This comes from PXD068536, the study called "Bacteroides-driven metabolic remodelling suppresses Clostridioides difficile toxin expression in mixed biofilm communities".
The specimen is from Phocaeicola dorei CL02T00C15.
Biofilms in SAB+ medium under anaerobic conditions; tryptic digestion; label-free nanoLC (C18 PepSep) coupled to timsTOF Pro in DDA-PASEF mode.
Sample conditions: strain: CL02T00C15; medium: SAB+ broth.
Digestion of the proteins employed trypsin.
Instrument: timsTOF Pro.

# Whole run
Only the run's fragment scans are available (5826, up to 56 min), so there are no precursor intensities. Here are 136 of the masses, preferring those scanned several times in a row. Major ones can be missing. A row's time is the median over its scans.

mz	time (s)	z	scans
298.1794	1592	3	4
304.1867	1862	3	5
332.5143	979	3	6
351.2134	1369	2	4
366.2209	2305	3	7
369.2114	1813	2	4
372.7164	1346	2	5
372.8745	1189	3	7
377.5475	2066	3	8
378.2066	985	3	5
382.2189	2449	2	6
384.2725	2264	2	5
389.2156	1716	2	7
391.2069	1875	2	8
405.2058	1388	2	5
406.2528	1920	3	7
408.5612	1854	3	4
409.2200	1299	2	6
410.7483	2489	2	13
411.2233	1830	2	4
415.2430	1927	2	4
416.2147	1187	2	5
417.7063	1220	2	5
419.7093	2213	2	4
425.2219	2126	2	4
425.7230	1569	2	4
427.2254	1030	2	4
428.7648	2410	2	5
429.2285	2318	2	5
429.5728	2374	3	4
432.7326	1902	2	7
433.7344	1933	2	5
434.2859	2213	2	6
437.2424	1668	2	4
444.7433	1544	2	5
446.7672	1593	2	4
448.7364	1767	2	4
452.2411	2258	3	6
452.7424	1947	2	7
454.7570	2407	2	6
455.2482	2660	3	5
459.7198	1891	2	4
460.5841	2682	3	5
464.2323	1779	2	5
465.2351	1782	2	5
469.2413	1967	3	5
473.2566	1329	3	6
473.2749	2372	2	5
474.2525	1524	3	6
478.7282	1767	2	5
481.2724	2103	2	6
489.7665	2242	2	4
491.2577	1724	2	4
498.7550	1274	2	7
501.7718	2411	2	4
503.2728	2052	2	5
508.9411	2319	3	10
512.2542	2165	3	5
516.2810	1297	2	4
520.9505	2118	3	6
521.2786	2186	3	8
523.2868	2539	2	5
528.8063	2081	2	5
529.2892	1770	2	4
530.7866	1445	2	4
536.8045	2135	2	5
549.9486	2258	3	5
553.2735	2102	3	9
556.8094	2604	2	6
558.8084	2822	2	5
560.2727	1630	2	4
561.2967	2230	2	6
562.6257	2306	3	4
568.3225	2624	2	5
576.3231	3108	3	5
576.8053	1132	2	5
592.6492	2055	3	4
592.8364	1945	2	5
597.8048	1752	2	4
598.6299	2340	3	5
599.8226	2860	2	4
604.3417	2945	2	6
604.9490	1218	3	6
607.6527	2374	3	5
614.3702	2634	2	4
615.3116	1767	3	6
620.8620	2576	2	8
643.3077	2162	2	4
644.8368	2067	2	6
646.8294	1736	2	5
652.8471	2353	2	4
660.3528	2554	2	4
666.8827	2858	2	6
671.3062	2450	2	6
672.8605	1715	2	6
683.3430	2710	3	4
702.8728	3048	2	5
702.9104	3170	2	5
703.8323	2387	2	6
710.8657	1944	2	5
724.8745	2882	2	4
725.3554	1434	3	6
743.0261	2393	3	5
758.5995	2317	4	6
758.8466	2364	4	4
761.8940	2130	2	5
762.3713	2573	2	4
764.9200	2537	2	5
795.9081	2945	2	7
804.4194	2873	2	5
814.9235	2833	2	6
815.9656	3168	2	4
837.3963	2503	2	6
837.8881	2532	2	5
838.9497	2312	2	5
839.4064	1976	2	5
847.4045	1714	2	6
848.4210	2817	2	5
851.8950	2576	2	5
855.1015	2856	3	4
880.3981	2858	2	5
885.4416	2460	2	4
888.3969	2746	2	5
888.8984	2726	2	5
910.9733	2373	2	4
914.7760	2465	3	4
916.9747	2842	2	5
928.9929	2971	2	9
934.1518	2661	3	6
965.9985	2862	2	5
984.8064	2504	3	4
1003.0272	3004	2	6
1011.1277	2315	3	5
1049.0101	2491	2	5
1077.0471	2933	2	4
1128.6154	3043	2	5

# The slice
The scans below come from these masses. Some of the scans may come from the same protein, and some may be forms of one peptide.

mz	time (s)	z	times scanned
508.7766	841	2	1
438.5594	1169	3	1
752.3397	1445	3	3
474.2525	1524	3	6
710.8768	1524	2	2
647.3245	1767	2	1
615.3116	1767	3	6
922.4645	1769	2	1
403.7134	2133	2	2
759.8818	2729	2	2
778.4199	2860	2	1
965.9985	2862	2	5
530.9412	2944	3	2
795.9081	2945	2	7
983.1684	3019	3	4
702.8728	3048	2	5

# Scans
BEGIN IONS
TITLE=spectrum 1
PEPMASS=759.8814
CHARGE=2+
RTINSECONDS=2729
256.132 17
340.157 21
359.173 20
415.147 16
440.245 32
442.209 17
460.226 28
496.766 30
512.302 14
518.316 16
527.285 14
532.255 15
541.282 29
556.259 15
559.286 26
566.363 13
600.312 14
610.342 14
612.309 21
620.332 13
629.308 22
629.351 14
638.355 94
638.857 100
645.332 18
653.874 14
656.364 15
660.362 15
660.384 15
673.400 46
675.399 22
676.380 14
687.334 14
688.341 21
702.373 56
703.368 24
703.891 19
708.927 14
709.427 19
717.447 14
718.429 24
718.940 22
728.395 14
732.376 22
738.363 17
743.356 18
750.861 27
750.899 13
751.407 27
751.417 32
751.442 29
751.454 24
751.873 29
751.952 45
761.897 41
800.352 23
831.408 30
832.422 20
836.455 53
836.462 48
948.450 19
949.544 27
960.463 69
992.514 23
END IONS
Candidate: MLNTVEEGLEDIR (0.90)
Protein: 3,4-dihydroxy-2-butanone 4-phosphate synthase (ribB, A0A5C6LG96)
Labelled peaks: 359.17 is b3; 442.21 is b4-H2O; 460.23 is b4; 541.28 is b5-H2O; 559.29 is b5; 629.31 is y11-NH3^2; 688.34 is b6; 702.37 is y6; 750.86 is precursor-H2O^2; 800.35 is b7-NH3; 831.41 is y7; 960.46 is y8

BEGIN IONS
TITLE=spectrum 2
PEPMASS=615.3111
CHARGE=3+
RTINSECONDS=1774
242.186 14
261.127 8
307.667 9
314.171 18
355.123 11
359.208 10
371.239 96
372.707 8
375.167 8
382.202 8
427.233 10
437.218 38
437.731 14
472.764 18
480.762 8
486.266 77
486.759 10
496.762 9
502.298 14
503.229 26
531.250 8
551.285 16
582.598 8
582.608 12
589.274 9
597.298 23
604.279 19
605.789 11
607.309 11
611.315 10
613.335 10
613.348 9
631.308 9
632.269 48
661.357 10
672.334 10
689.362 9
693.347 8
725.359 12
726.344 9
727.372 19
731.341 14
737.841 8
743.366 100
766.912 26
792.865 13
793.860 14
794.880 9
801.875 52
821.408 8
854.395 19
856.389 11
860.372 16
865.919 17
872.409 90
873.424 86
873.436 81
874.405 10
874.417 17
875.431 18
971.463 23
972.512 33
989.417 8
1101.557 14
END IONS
Candidate: LKPYNQEVEEQDPVR (0.99)
Protein: DUF4925 domain-containing protein (E1I98_18895, A0A1Y4PBX1)
Labelled peaks: 242.19 is b2; 307.67 is y5^2; 371.24 is y3; 372.71 is b6^2; 375.17 is internal PYN; 486.27 is y4; 486.76 is b8^2; 502.30 is b4; 551.29 is b9^2; 597.30 is y5-NH3; 605.79 is y10-H2O^2; 632.27 is internal PYNQE; 725.36 is y6-H2O; 726.34 is y6-NH3; 727.37 is b6-NH3; 743.37 is y6; 792.87 is y13-H2O^2; 801.88 is y13^2; 854.40 is y7-H2O; 865.92 is y14^2; 872.41 is y7; 873.44 is b7; 972.51 is b8; 1101.56 is b9

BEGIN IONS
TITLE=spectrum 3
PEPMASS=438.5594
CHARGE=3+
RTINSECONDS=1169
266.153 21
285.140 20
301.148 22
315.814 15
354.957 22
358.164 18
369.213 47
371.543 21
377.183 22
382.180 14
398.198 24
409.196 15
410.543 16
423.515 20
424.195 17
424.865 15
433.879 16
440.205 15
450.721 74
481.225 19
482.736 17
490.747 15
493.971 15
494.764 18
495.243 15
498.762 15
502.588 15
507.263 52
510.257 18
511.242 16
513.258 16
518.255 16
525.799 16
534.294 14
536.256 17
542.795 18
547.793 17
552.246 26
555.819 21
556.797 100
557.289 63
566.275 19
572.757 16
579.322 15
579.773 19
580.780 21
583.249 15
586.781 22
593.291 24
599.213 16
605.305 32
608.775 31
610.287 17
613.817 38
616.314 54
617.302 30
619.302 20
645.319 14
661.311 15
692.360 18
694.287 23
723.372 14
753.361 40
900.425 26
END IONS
Candidate: SNVIFHGHSSTK (0.99)
Protein: 9-O-acetylesterase (FSA04_19055, A0A5C6KV69)
Labelled peaks: 301.15 is b3; 377.18 is y7^2; 450.72 is y8^2; 507.26 is y9^2; 547.79 is y10-H2O^2; 556.80 is y10^2; 605.31 is y11-NH3^2; 613.82 is y11^2; 616.31 is y6; 753.36 is y7; 900.43 is y8

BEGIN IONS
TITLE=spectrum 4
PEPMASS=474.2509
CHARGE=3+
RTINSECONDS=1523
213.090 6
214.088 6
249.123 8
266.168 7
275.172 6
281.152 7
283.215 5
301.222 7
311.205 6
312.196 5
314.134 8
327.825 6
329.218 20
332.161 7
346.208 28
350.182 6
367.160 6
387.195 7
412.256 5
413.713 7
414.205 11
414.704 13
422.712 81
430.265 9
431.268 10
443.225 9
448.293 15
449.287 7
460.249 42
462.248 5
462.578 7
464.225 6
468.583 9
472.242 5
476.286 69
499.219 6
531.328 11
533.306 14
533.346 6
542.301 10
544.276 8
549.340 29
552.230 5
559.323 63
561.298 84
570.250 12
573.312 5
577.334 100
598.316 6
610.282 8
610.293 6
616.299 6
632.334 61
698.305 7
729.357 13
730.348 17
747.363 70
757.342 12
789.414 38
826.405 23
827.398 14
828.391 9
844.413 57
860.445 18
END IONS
Candidate: KVTFTPDATNAQK (0.99)
Protein: DUF4925 domain-containing protein (E1I98_18895, A0A1Y4PBX1)
Labelled peaks: 249.12 is internal TF; 275.17 is y2; 281.15 is y5^2; 301.22 is a3; 311.21 is b3-H2O; 314.13 is internal TPD; 329.22 is b3; 346.21 is y3; 422.71 is y8^2; 443.23 is y4-NH3; 448.29 is a4; 460.25 is y4; 464.23 is y9-H2O^2; 472.24 is b9-H2O^2; 476.29 is b4; 544.28 is y5-NH3; 549.34 is a5; 559.32 is b5-H2O; 561.30 is y5; 570.25 is internal PDATNA; 577.33 is b5; 632.33 is y6; 729.36 is y7-H2O; 747.36 is y7; 789.41 is b7; 826.41 is y8-H2O; 827.40 is y8-NH3; 844.41 is y8; 860.45 is b8

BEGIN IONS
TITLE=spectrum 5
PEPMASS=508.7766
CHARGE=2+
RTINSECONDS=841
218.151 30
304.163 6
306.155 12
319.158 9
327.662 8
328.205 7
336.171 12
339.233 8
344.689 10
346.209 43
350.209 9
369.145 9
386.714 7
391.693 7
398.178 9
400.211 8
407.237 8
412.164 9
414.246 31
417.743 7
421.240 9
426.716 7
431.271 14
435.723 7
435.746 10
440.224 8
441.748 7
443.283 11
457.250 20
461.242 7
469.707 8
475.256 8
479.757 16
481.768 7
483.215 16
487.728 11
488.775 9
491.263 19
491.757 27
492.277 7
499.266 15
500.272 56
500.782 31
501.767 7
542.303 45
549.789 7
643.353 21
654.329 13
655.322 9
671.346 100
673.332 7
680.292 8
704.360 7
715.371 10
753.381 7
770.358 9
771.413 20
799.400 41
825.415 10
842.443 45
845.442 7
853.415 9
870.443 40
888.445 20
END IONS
Candidate: RGVTQEQAK (0.99)
Protein: Capsule biosynthesis protein (E1I98_00435, A0A4R4GG98)
Labelled peaks: 218.15 is y2; 327.66 is b6-NH3^2; 336.17 is b6^2; 346.21 is y3; 391.69 is b7-NH3^2; 400.21 is b7^2; 414.25 is b4; 426.72 is b8-H2O^2; 435.72 is b8^2; 475.26 is y4; 500.27 is precursor-NH3^2; 542.30 is b5; 643.35 is a6; 654.33 is b6-NH3; 671.35 is b6; 704.36 is y6; 771.41 is a7; 799.40 is b7; 842.44 is y8-H2O; 853.42 is b8-NH3; 870.44 is b8

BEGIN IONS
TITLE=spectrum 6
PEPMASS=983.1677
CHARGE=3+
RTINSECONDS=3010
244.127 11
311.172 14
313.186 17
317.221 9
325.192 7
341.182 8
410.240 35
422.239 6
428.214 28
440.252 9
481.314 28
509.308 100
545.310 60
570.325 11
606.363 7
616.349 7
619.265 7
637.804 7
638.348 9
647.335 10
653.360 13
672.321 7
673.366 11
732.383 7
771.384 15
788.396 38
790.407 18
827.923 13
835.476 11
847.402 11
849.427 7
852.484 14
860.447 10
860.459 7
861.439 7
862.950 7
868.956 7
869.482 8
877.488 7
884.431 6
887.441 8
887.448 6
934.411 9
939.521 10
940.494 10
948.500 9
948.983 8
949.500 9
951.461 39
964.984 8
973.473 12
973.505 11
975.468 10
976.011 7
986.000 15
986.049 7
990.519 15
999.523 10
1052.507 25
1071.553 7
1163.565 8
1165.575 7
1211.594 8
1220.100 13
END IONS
Candidate: VVNPVPQTTFTGENGLQLTYN[Deamidated]GAPMLGK (0.99)
Protein: DUF4925 domain-containing protein (E1I98_18895, A0A1Y4PBX1)
Labelled peaks: 311.17 is internal VNP; 313.19 is b3; 317.22 is y3; 410.24 is b4; 422.24 is internal PVPQ; 428.21 is internal PQTT; 481.31 is a5; 509.31 is b5; 545.31 is y5; 606.36 is b6; 616.35 is y6; 647.34 is y12^2; 673.37 is y7; 732.38 is y14^2; 771.38 is y8-NH3; 788.40 is y8; 835.48 is b8; 951.46 is y9; 1052.51 is y10; 1165.58 is y11; 1211.59 is y23-NH3^2; 1220.10 is y23^2

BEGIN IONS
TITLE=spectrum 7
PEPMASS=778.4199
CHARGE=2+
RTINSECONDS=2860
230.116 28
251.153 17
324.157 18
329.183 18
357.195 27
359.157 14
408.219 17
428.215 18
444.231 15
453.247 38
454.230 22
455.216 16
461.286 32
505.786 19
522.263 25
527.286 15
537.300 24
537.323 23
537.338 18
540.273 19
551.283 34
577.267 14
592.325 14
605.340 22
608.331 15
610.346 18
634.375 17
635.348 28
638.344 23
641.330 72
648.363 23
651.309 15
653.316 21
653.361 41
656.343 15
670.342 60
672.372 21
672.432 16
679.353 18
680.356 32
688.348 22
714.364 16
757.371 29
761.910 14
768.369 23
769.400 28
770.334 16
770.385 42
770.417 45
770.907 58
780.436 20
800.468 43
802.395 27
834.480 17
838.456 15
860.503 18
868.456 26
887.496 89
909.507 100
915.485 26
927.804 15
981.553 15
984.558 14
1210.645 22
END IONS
Candidate: unassigned

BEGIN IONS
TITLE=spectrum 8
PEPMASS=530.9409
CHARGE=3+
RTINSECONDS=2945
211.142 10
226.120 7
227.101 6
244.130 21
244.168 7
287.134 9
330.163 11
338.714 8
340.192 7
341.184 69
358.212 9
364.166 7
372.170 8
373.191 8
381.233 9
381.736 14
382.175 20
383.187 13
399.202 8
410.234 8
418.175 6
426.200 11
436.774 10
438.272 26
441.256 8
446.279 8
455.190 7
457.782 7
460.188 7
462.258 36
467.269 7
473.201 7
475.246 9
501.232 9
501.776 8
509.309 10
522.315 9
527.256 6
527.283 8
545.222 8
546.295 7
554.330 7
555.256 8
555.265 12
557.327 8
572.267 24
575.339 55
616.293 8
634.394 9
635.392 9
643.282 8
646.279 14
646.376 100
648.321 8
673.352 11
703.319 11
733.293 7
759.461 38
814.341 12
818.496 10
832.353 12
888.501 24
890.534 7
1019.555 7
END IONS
Candidate: GEVSAGAMELALSEVK (0.90)
Protein: DUF4925 domain-containing protein (E1I98_18895, A0A1Y4PBX1)
Labelled peaks: 287.13 is internal SAGA; 426.20 is b5-H2O; 462.26 is y4; 501.23 is b6; 557.33 is y5-H2O; 572.27 is b7; 575.34 is y5; 646.38 is y6; 703.32 is b8; 759.46 is y7; 814.34 is b9-H2O; 832.35 is b9; 888.50 is y8; 1019.56 is y9

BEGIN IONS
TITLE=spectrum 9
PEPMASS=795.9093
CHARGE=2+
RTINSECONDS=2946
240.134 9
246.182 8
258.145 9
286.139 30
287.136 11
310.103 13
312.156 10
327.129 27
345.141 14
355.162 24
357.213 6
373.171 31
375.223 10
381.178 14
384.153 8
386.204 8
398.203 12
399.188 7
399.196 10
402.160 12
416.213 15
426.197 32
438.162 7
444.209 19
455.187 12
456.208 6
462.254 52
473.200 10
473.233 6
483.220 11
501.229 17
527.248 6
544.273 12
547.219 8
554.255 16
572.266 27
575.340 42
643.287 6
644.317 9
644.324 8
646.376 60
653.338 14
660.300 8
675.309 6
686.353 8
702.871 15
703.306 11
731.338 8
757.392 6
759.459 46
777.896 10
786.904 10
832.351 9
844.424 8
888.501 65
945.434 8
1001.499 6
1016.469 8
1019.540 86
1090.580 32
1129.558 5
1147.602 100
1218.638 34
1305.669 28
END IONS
Same neutral mass as scan 8, in a different charge state and at about the same time. Shared peaks include scan 8's b8, b9, y4, y5, y6, y7, y8 and y9.
Candidate: GEVSAGAMELALSEVK (0.99)
Protein: DUF4925 domain-containing protein (E1I98_18895, A0A1Y4PBX1)
Labelled peaks: 246.18 is y2; 258.15 is a3; 286.14 is b3; 287.14 is internal SAGA; 355.16 is b4-H2O; 357.21 is y3-H2O; 373.17 is b4; 375.22 is y3; 416.21 is a5; 426.20 is b5-H2O; 444.21 is b5; 462.25 is y4; 473.23 is a6; 483.22 is b6-H2O; 501.23 is b6; 544.27 is a7; 554.26 is b7-H2O; 572.27 is b7; 575.34 is y5; 646.38 is y6; 653.34 is y13^2; 675.31 is a8; 702.87 is y14^2; 703.31 is b8; 759.46 is y7; 786.90 is precursor-H2O^2; 832.35 is b9; 888.50 is y8; 945.43 is b10; 1016.47 is b11; 1019.54 is y9; 1090.58 is y10; 1129.56 is b12; 1147.60 is y11; 1218.64 is y12; 1305.67 is y13

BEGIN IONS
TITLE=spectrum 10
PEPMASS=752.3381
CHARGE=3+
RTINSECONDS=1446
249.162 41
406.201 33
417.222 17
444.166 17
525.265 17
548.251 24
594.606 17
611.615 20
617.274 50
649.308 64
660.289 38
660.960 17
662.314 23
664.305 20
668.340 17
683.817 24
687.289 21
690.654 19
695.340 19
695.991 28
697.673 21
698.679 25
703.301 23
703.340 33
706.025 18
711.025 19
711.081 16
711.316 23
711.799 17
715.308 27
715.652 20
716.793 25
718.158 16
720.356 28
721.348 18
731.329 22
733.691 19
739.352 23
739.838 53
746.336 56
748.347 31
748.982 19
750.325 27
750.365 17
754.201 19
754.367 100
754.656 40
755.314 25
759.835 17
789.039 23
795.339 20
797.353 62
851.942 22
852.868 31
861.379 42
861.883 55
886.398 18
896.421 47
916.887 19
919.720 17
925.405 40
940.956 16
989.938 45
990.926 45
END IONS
Candidate: LYEQQN[Deamidated]GSADKDANATMQNR (0.98)
Protein: Capsule biosynthesis protein (E1I98_00435, A0A4R4GG98)
Labelled peaks: 249.16 is a2; 406.20 is b3; 417.22 is y3; 548.25 is y4; 617.27 is y17^3; 649.31 is y5; 660.29 is y18^3; 662.31 is b5; 711.32 is b13^2; 720.36 is y6; 731.33 is y14-NH3^2; 739.84 is y14^2; 746.34 is precursor-H2O^3; 759.84 is b14-NH3^2; 795.34 is b15-NH3^2; 797.35 is y15^2; 852.87 is y16-NH3^2; 861.38 is y16^2; 861.88 is y16^2 isotope; 916.89 is y17-NH3^2; 925.41 is y17^2; 989.94 is y18^2

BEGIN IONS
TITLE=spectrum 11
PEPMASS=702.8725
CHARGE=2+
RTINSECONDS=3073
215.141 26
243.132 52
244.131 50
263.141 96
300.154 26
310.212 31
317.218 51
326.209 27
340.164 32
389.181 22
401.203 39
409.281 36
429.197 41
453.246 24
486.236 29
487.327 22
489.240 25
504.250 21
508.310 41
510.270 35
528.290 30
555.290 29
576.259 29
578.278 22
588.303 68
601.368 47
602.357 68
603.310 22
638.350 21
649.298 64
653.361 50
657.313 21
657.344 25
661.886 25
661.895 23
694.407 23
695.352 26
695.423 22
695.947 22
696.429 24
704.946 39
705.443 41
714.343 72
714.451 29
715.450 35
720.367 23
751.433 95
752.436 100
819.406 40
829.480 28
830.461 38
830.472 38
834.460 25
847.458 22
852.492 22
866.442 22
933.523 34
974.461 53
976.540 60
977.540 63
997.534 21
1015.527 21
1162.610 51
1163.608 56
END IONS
Candidate: LEGEFDLNGILGK (0.99)
Protein: DUF4925 domain-containing protein (E1I98_18895, A0A1Y4PBX1)
Labelled peaks: 215.14 is a2; 243.13 is b2; 300.15 is b3; 317.22 is y3; 401.20 is a4; 429.20 is b4; 487.33 is y5; 576.26 is b5; 601.37 is y6; 714.45 is y7; 829.48 is y8; 976.54 is y9; 977.54 is y9 isotope; 1162.61 is y11; 1163.61 is y11 isotope

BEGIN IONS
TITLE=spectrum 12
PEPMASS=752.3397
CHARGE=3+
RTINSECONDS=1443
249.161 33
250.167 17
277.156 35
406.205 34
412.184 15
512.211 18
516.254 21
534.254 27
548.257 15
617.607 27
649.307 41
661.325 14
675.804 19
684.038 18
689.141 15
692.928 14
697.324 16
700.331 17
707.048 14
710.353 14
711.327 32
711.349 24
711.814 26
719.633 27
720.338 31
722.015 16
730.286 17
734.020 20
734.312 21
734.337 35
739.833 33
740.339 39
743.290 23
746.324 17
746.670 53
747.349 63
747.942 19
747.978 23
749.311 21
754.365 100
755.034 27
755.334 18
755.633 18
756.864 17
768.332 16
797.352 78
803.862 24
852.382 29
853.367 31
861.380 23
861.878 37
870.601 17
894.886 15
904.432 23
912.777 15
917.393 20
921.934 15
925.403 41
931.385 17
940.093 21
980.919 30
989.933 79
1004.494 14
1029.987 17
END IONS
The same precursor as scan 10 and at about the same time. The peaks in common include that scan's b3, y4, y5, y14^2, y15^2, y16^2, y17^2 and y18^2.
Candidate: LYEQQN[Deamidated]GSADKDANATMQNR (0.85); LYEQQNGSADKDAN[Deamidated]ATMQNR (0.05)
The doubt is over which residue is modified.
Protein: Capsule biosynthesis protein (E1I98_00435, A0A4R4GG98)
Labelled peaks for the first candidate: 249.16 is a2; 277.16 is b2; 406.21 is b3; 516.25 is b4-H2O; 534.25 is b4; 548.26 is y4; 649.31 is y5; 675.80 is b12^2; 711.33 is y13^2; 720.34 is y6; 739.83 is y14^2; 740.34 is y14^2 isotope; 746.32 is precursor-H2O^3; 746.67 is precursor-NH3^3; 768.33 is b14^2; 797.35 is y15^2; 803.86 is b15^2; 852.38 is y16-H2O^2; 861.38 is y16^2; 861.88 is y16^2 isotope; 925.40 is y17^2; 980.92 is y18-H2O^2; 989.93 is y18^2

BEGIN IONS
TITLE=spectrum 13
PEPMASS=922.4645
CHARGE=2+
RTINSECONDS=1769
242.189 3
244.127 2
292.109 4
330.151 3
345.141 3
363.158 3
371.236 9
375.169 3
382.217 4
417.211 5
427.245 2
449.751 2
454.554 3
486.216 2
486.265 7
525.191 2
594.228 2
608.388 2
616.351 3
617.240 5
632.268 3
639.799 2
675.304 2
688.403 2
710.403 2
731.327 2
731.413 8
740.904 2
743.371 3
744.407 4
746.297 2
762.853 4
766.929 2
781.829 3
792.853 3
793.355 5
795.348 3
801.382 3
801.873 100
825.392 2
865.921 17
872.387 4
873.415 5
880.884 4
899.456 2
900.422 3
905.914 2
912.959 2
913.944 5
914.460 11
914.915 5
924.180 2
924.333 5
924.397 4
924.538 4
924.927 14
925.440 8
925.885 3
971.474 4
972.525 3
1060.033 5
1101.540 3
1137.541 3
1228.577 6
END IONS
Same neutral mass as scan 2, at another charge and at about the same time. Shared peaks include scan 2's b2, b8, b9, y3, y4, y6, y13^2 and y14^2.
Candidate: LKPYNQEVEEQDPVR (0.99)
Protein: DUF4925 domain-containing protein (E1I98_18895, A0A1Y4PBX1)
Labelled peaks: 242.19 is b2; 371.24 is y3; 375.17 is internal PYN; 486.22 is internal QEVE; 486.27 is y4; 616.35 is b5; 632.27 is internal PYNQE; 743.37 is y6; 744.41 is b6; 792.85 is y13-H2O^2; 793.36 is y13-NH3^2; 801.87 is y13^2; 865.92 is y14^2; 913.94 is precursor-NH3^2; 971.47 is y8; 972.53 is b8; 1101.54 is b9; 1228.58 is y10

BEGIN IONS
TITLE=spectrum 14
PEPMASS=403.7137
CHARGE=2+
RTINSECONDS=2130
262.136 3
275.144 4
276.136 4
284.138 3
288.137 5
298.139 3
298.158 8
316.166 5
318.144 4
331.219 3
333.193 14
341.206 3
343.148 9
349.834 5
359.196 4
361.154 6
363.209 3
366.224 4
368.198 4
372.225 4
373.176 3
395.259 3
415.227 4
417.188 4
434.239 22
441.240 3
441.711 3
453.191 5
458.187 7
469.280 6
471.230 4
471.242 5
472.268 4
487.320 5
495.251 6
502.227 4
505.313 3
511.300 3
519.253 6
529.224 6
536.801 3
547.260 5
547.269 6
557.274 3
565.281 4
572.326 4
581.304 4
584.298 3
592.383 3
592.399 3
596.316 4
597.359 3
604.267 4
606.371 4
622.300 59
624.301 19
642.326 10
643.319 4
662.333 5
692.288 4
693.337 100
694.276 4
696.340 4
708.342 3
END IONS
Candidate: LAGMTWK (0.99)
Protein: DUF4925 domain-containing protein (E1I98_18895, A0A1Y4PBX1)
Labelled peaks: 316.17 is y2-NH3; 333.19 is y2; 361.15 is internal AGMT; 434.24 is y3; 547.27 is y4-H2O; 565.28 is y4; 622.30 is y5; 693.34 is y6

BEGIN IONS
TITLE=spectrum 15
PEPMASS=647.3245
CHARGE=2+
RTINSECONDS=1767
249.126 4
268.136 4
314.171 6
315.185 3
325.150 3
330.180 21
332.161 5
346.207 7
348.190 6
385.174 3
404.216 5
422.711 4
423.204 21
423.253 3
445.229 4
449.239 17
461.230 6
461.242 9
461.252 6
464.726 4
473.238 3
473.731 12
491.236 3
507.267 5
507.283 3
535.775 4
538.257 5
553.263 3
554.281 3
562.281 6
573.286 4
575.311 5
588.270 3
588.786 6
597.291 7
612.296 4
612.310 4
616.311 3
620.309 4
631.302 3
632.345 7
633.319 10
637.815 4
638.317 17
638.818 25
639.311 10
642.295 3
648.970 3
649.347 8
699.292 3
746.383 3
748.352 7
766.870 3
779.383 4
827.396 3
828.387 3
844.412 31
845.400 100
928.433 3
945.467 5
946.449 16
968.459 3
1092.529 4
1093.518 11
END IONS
Candidate: VTFTPDATN[Deamidated]AQK (0.95)
Protein: DUF4925 domain-containing protein (E1I98_18895, A0A1Y4PBX1)
Labelled peaks: 330.18 is b3-H2O; 346.21 is y3; 348.19 is b3; 385.17 is internal TPDA; 423.20 is y8^2; 449.24 is b4; 461.23 is y4; 464.73 is y9-H2O^2; 473.73 is y9^2; 538.26 is y10-H2O^2; 562.28 is y5; 588.79 is y11-H2O^2; 633.32 is y6; 638.32 is precursor-H2O^2; 638.82 is precursor-H2O^2 isotope; 748.35 is y7; 827.40 is y8-H2O; 845.40 is y8; 928.43 is y9-H2O; 946.45 is y9; 1093.52 is y10

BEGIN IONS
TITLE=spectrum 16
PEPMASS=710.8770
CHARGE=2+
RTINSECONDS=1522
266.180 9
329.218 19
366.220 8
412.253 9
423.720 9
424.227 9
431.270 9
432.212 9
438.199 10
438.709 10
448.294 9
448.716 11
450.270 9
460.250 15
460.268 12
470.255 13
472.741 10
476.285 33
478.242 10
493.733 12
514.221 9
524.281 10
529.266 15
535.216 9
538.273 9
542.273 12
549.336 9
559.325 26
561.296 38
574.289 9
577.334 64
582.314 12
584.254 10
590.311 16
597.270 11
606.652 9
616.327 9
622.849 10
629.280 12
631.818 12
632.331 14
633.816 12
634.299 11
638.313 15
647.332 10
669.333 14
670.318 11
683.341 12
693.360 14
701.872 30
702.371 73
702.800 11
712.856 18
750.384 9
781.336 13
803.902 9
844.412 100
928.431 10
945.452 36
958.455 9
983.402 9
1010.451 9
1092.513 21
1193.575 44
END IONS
Same neutral mass as scan 4, in a different charge state and at about the same time. Recurring here: scan 4's b3, b4, b5, y4, y5, y6 and y8.
Candidate: KVTFTPDATNAQK (0.99)
Protein: DUF4925 domain-containing protein (E1I98_18895, A0A1Y4PBX1)
Labelled peaks: 329.22 is b3; 460.25 is y4; 472.74 is b9-NH3^2; 476.29 is b4; 529.27 is b10-H2O^2; 538.27 is b10^2; 549.34 is a5; 559.33 is b5-H2O; 561.30 is y5; 577.33 is b5; 632.33 is y6; 638.31 is y12-NH3^2; 701.87 is precursor-H2O^2; 844.41 is y8; 928.43 is y9-NH3; 945.45 is y9; 1193.58 is y11

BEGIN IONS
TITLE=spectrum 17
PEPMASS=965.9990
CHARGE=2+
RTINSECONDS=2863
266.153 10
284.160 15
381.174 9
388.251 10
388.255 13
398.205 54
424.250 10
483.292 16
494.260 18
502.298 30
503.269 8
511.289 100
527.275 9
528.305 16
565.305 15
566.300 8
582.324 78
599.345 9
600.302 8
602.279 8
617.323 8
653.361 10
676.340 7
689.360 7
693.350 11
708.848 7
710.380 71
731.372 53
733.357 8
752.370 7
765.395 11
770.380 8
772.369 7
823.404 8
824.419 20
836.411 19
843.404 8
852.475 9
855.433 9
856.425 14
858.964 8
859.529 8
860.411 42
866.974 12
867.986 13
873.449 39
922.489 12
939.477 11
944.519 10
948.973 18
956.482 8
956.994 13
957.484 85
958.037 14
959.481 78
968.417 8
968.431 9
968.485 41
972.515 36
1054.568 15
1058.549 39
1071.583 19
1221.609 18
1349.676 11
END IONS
Candidate: SPVNLAQYVVENDNQIK (0.99)
Protein: DUF4925 domain-containing protein (E1I98_18895, A0A1Y4PBX1)
Labelled peaks: 266.15 is b3-H2O; 284.16 is b3; 381.17 is b4-NH3; 388.26 is y3; 398.21 is b4; 483.29 is a5; 494.26 is b5-NH3; 502.30 is y4; 511.29 is b5; 565.31 is b6-NH3; 582.32 is b6; 600.30 is y5-NH3; 617.32 is y5; 693.35 is b7-NH3; 710.38 is b7; 731.37 is y6; 824.42 is y14^2; 855.43 is b8-H2O; 856.43 is b8-NH3; 860.41 is y7; 873.45 is b8; 922.49 is y16^2; 944.52 is a9; 956.99 is precursor-H2O^2; 957.48 is precursor-NH3^2; 959.48 is y8; 972.52 is b9; 1054.57 is b10-NH3; 1058.55 is y9; 1071.58 is b10; 1221.61 is y10; 1349.68 is y11

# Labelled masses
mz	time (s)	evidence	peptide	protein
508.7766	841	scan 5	RGVTQEQAK	Capsule biosynthesis protein (A0A4R4GG98)
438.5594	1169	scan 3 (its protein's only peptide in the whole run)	SNVIFHGHSSTK	9-O-acetylesterase (A0A5C6KV69) (rests on one peptide)
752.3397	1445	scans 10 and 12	LYEQQN[Deamidated]GSADKDANATMQNR	Capsule biosynthesis protein (A0A4R4GG98)
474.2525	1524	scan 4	KVTFTPDATNAQK	DUF4925 domain-containing protein (A0A1Y4PBX1)
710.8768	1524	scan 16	KVTFTPDATNAQK	DUF4925 domain-containing protein (A0A1Y4PBX1)
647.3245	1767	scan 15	VTFTPDATN[Deamidated]AQK	DUF4925 domain-containing protein (A0A1Y4PBX1)
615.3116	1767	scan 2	LKPYNQEVEEQDPVR	DUF4925 domain-containing protein (A0A1Y4PBX1)
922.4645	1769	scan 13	LKPYNQEVEEQDPVR	DUF4925 domain-containing protein (A0A1Y4PBX1)
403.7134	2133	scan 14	LAGMTWK	DUF4925 domain-containing protein (A0A1Y4PBX1)
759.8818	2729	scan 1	MLNTVEEGLEDIR	ribB
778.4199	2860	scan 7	not assigned	-
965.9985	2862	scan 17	SPVNLAQYVVENDNQIK	DUF4925 domain-containing protein (A0A1Y4PBX1)
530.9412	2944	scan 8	GEVSAGAMELALSEVK	DUF4925 domain-containing protein (A0A1Y4PBX1)
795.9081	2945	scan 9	GEVSAGAMELALSEVK	DUF4925 domain-containing protein (A0A1Y4PBX1)
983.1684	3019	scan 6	VVNPVPQTTFTGENGLQLTYN[Deamidated]GAPMLGK	DUF4925 domain-containing protein (A0A1Y4PBX1)
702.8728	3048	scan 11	LEGEFDLNGILGK	DUF4925 domain-containing protein (A0A1Y4PBX1)

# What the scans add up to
- Scans 2, 4, 6, 8, 9, 11, 13, 14, 15, 16 and 17: 8 peptides of DUF4925 domain-containing protein (E1I98_18895, A0A1Y4PBX1). These scans cover residues 29-69, 74-86, 141-156, 162-183 and 261-277 of its 400 residues.
- Scans 5, 10 and 12: 2 peptides of Capsule biosynthesis protein (E1I98_00435, A0A4R4GG98). These scans cover residues 54-62 and 67-86 of its 830 residues.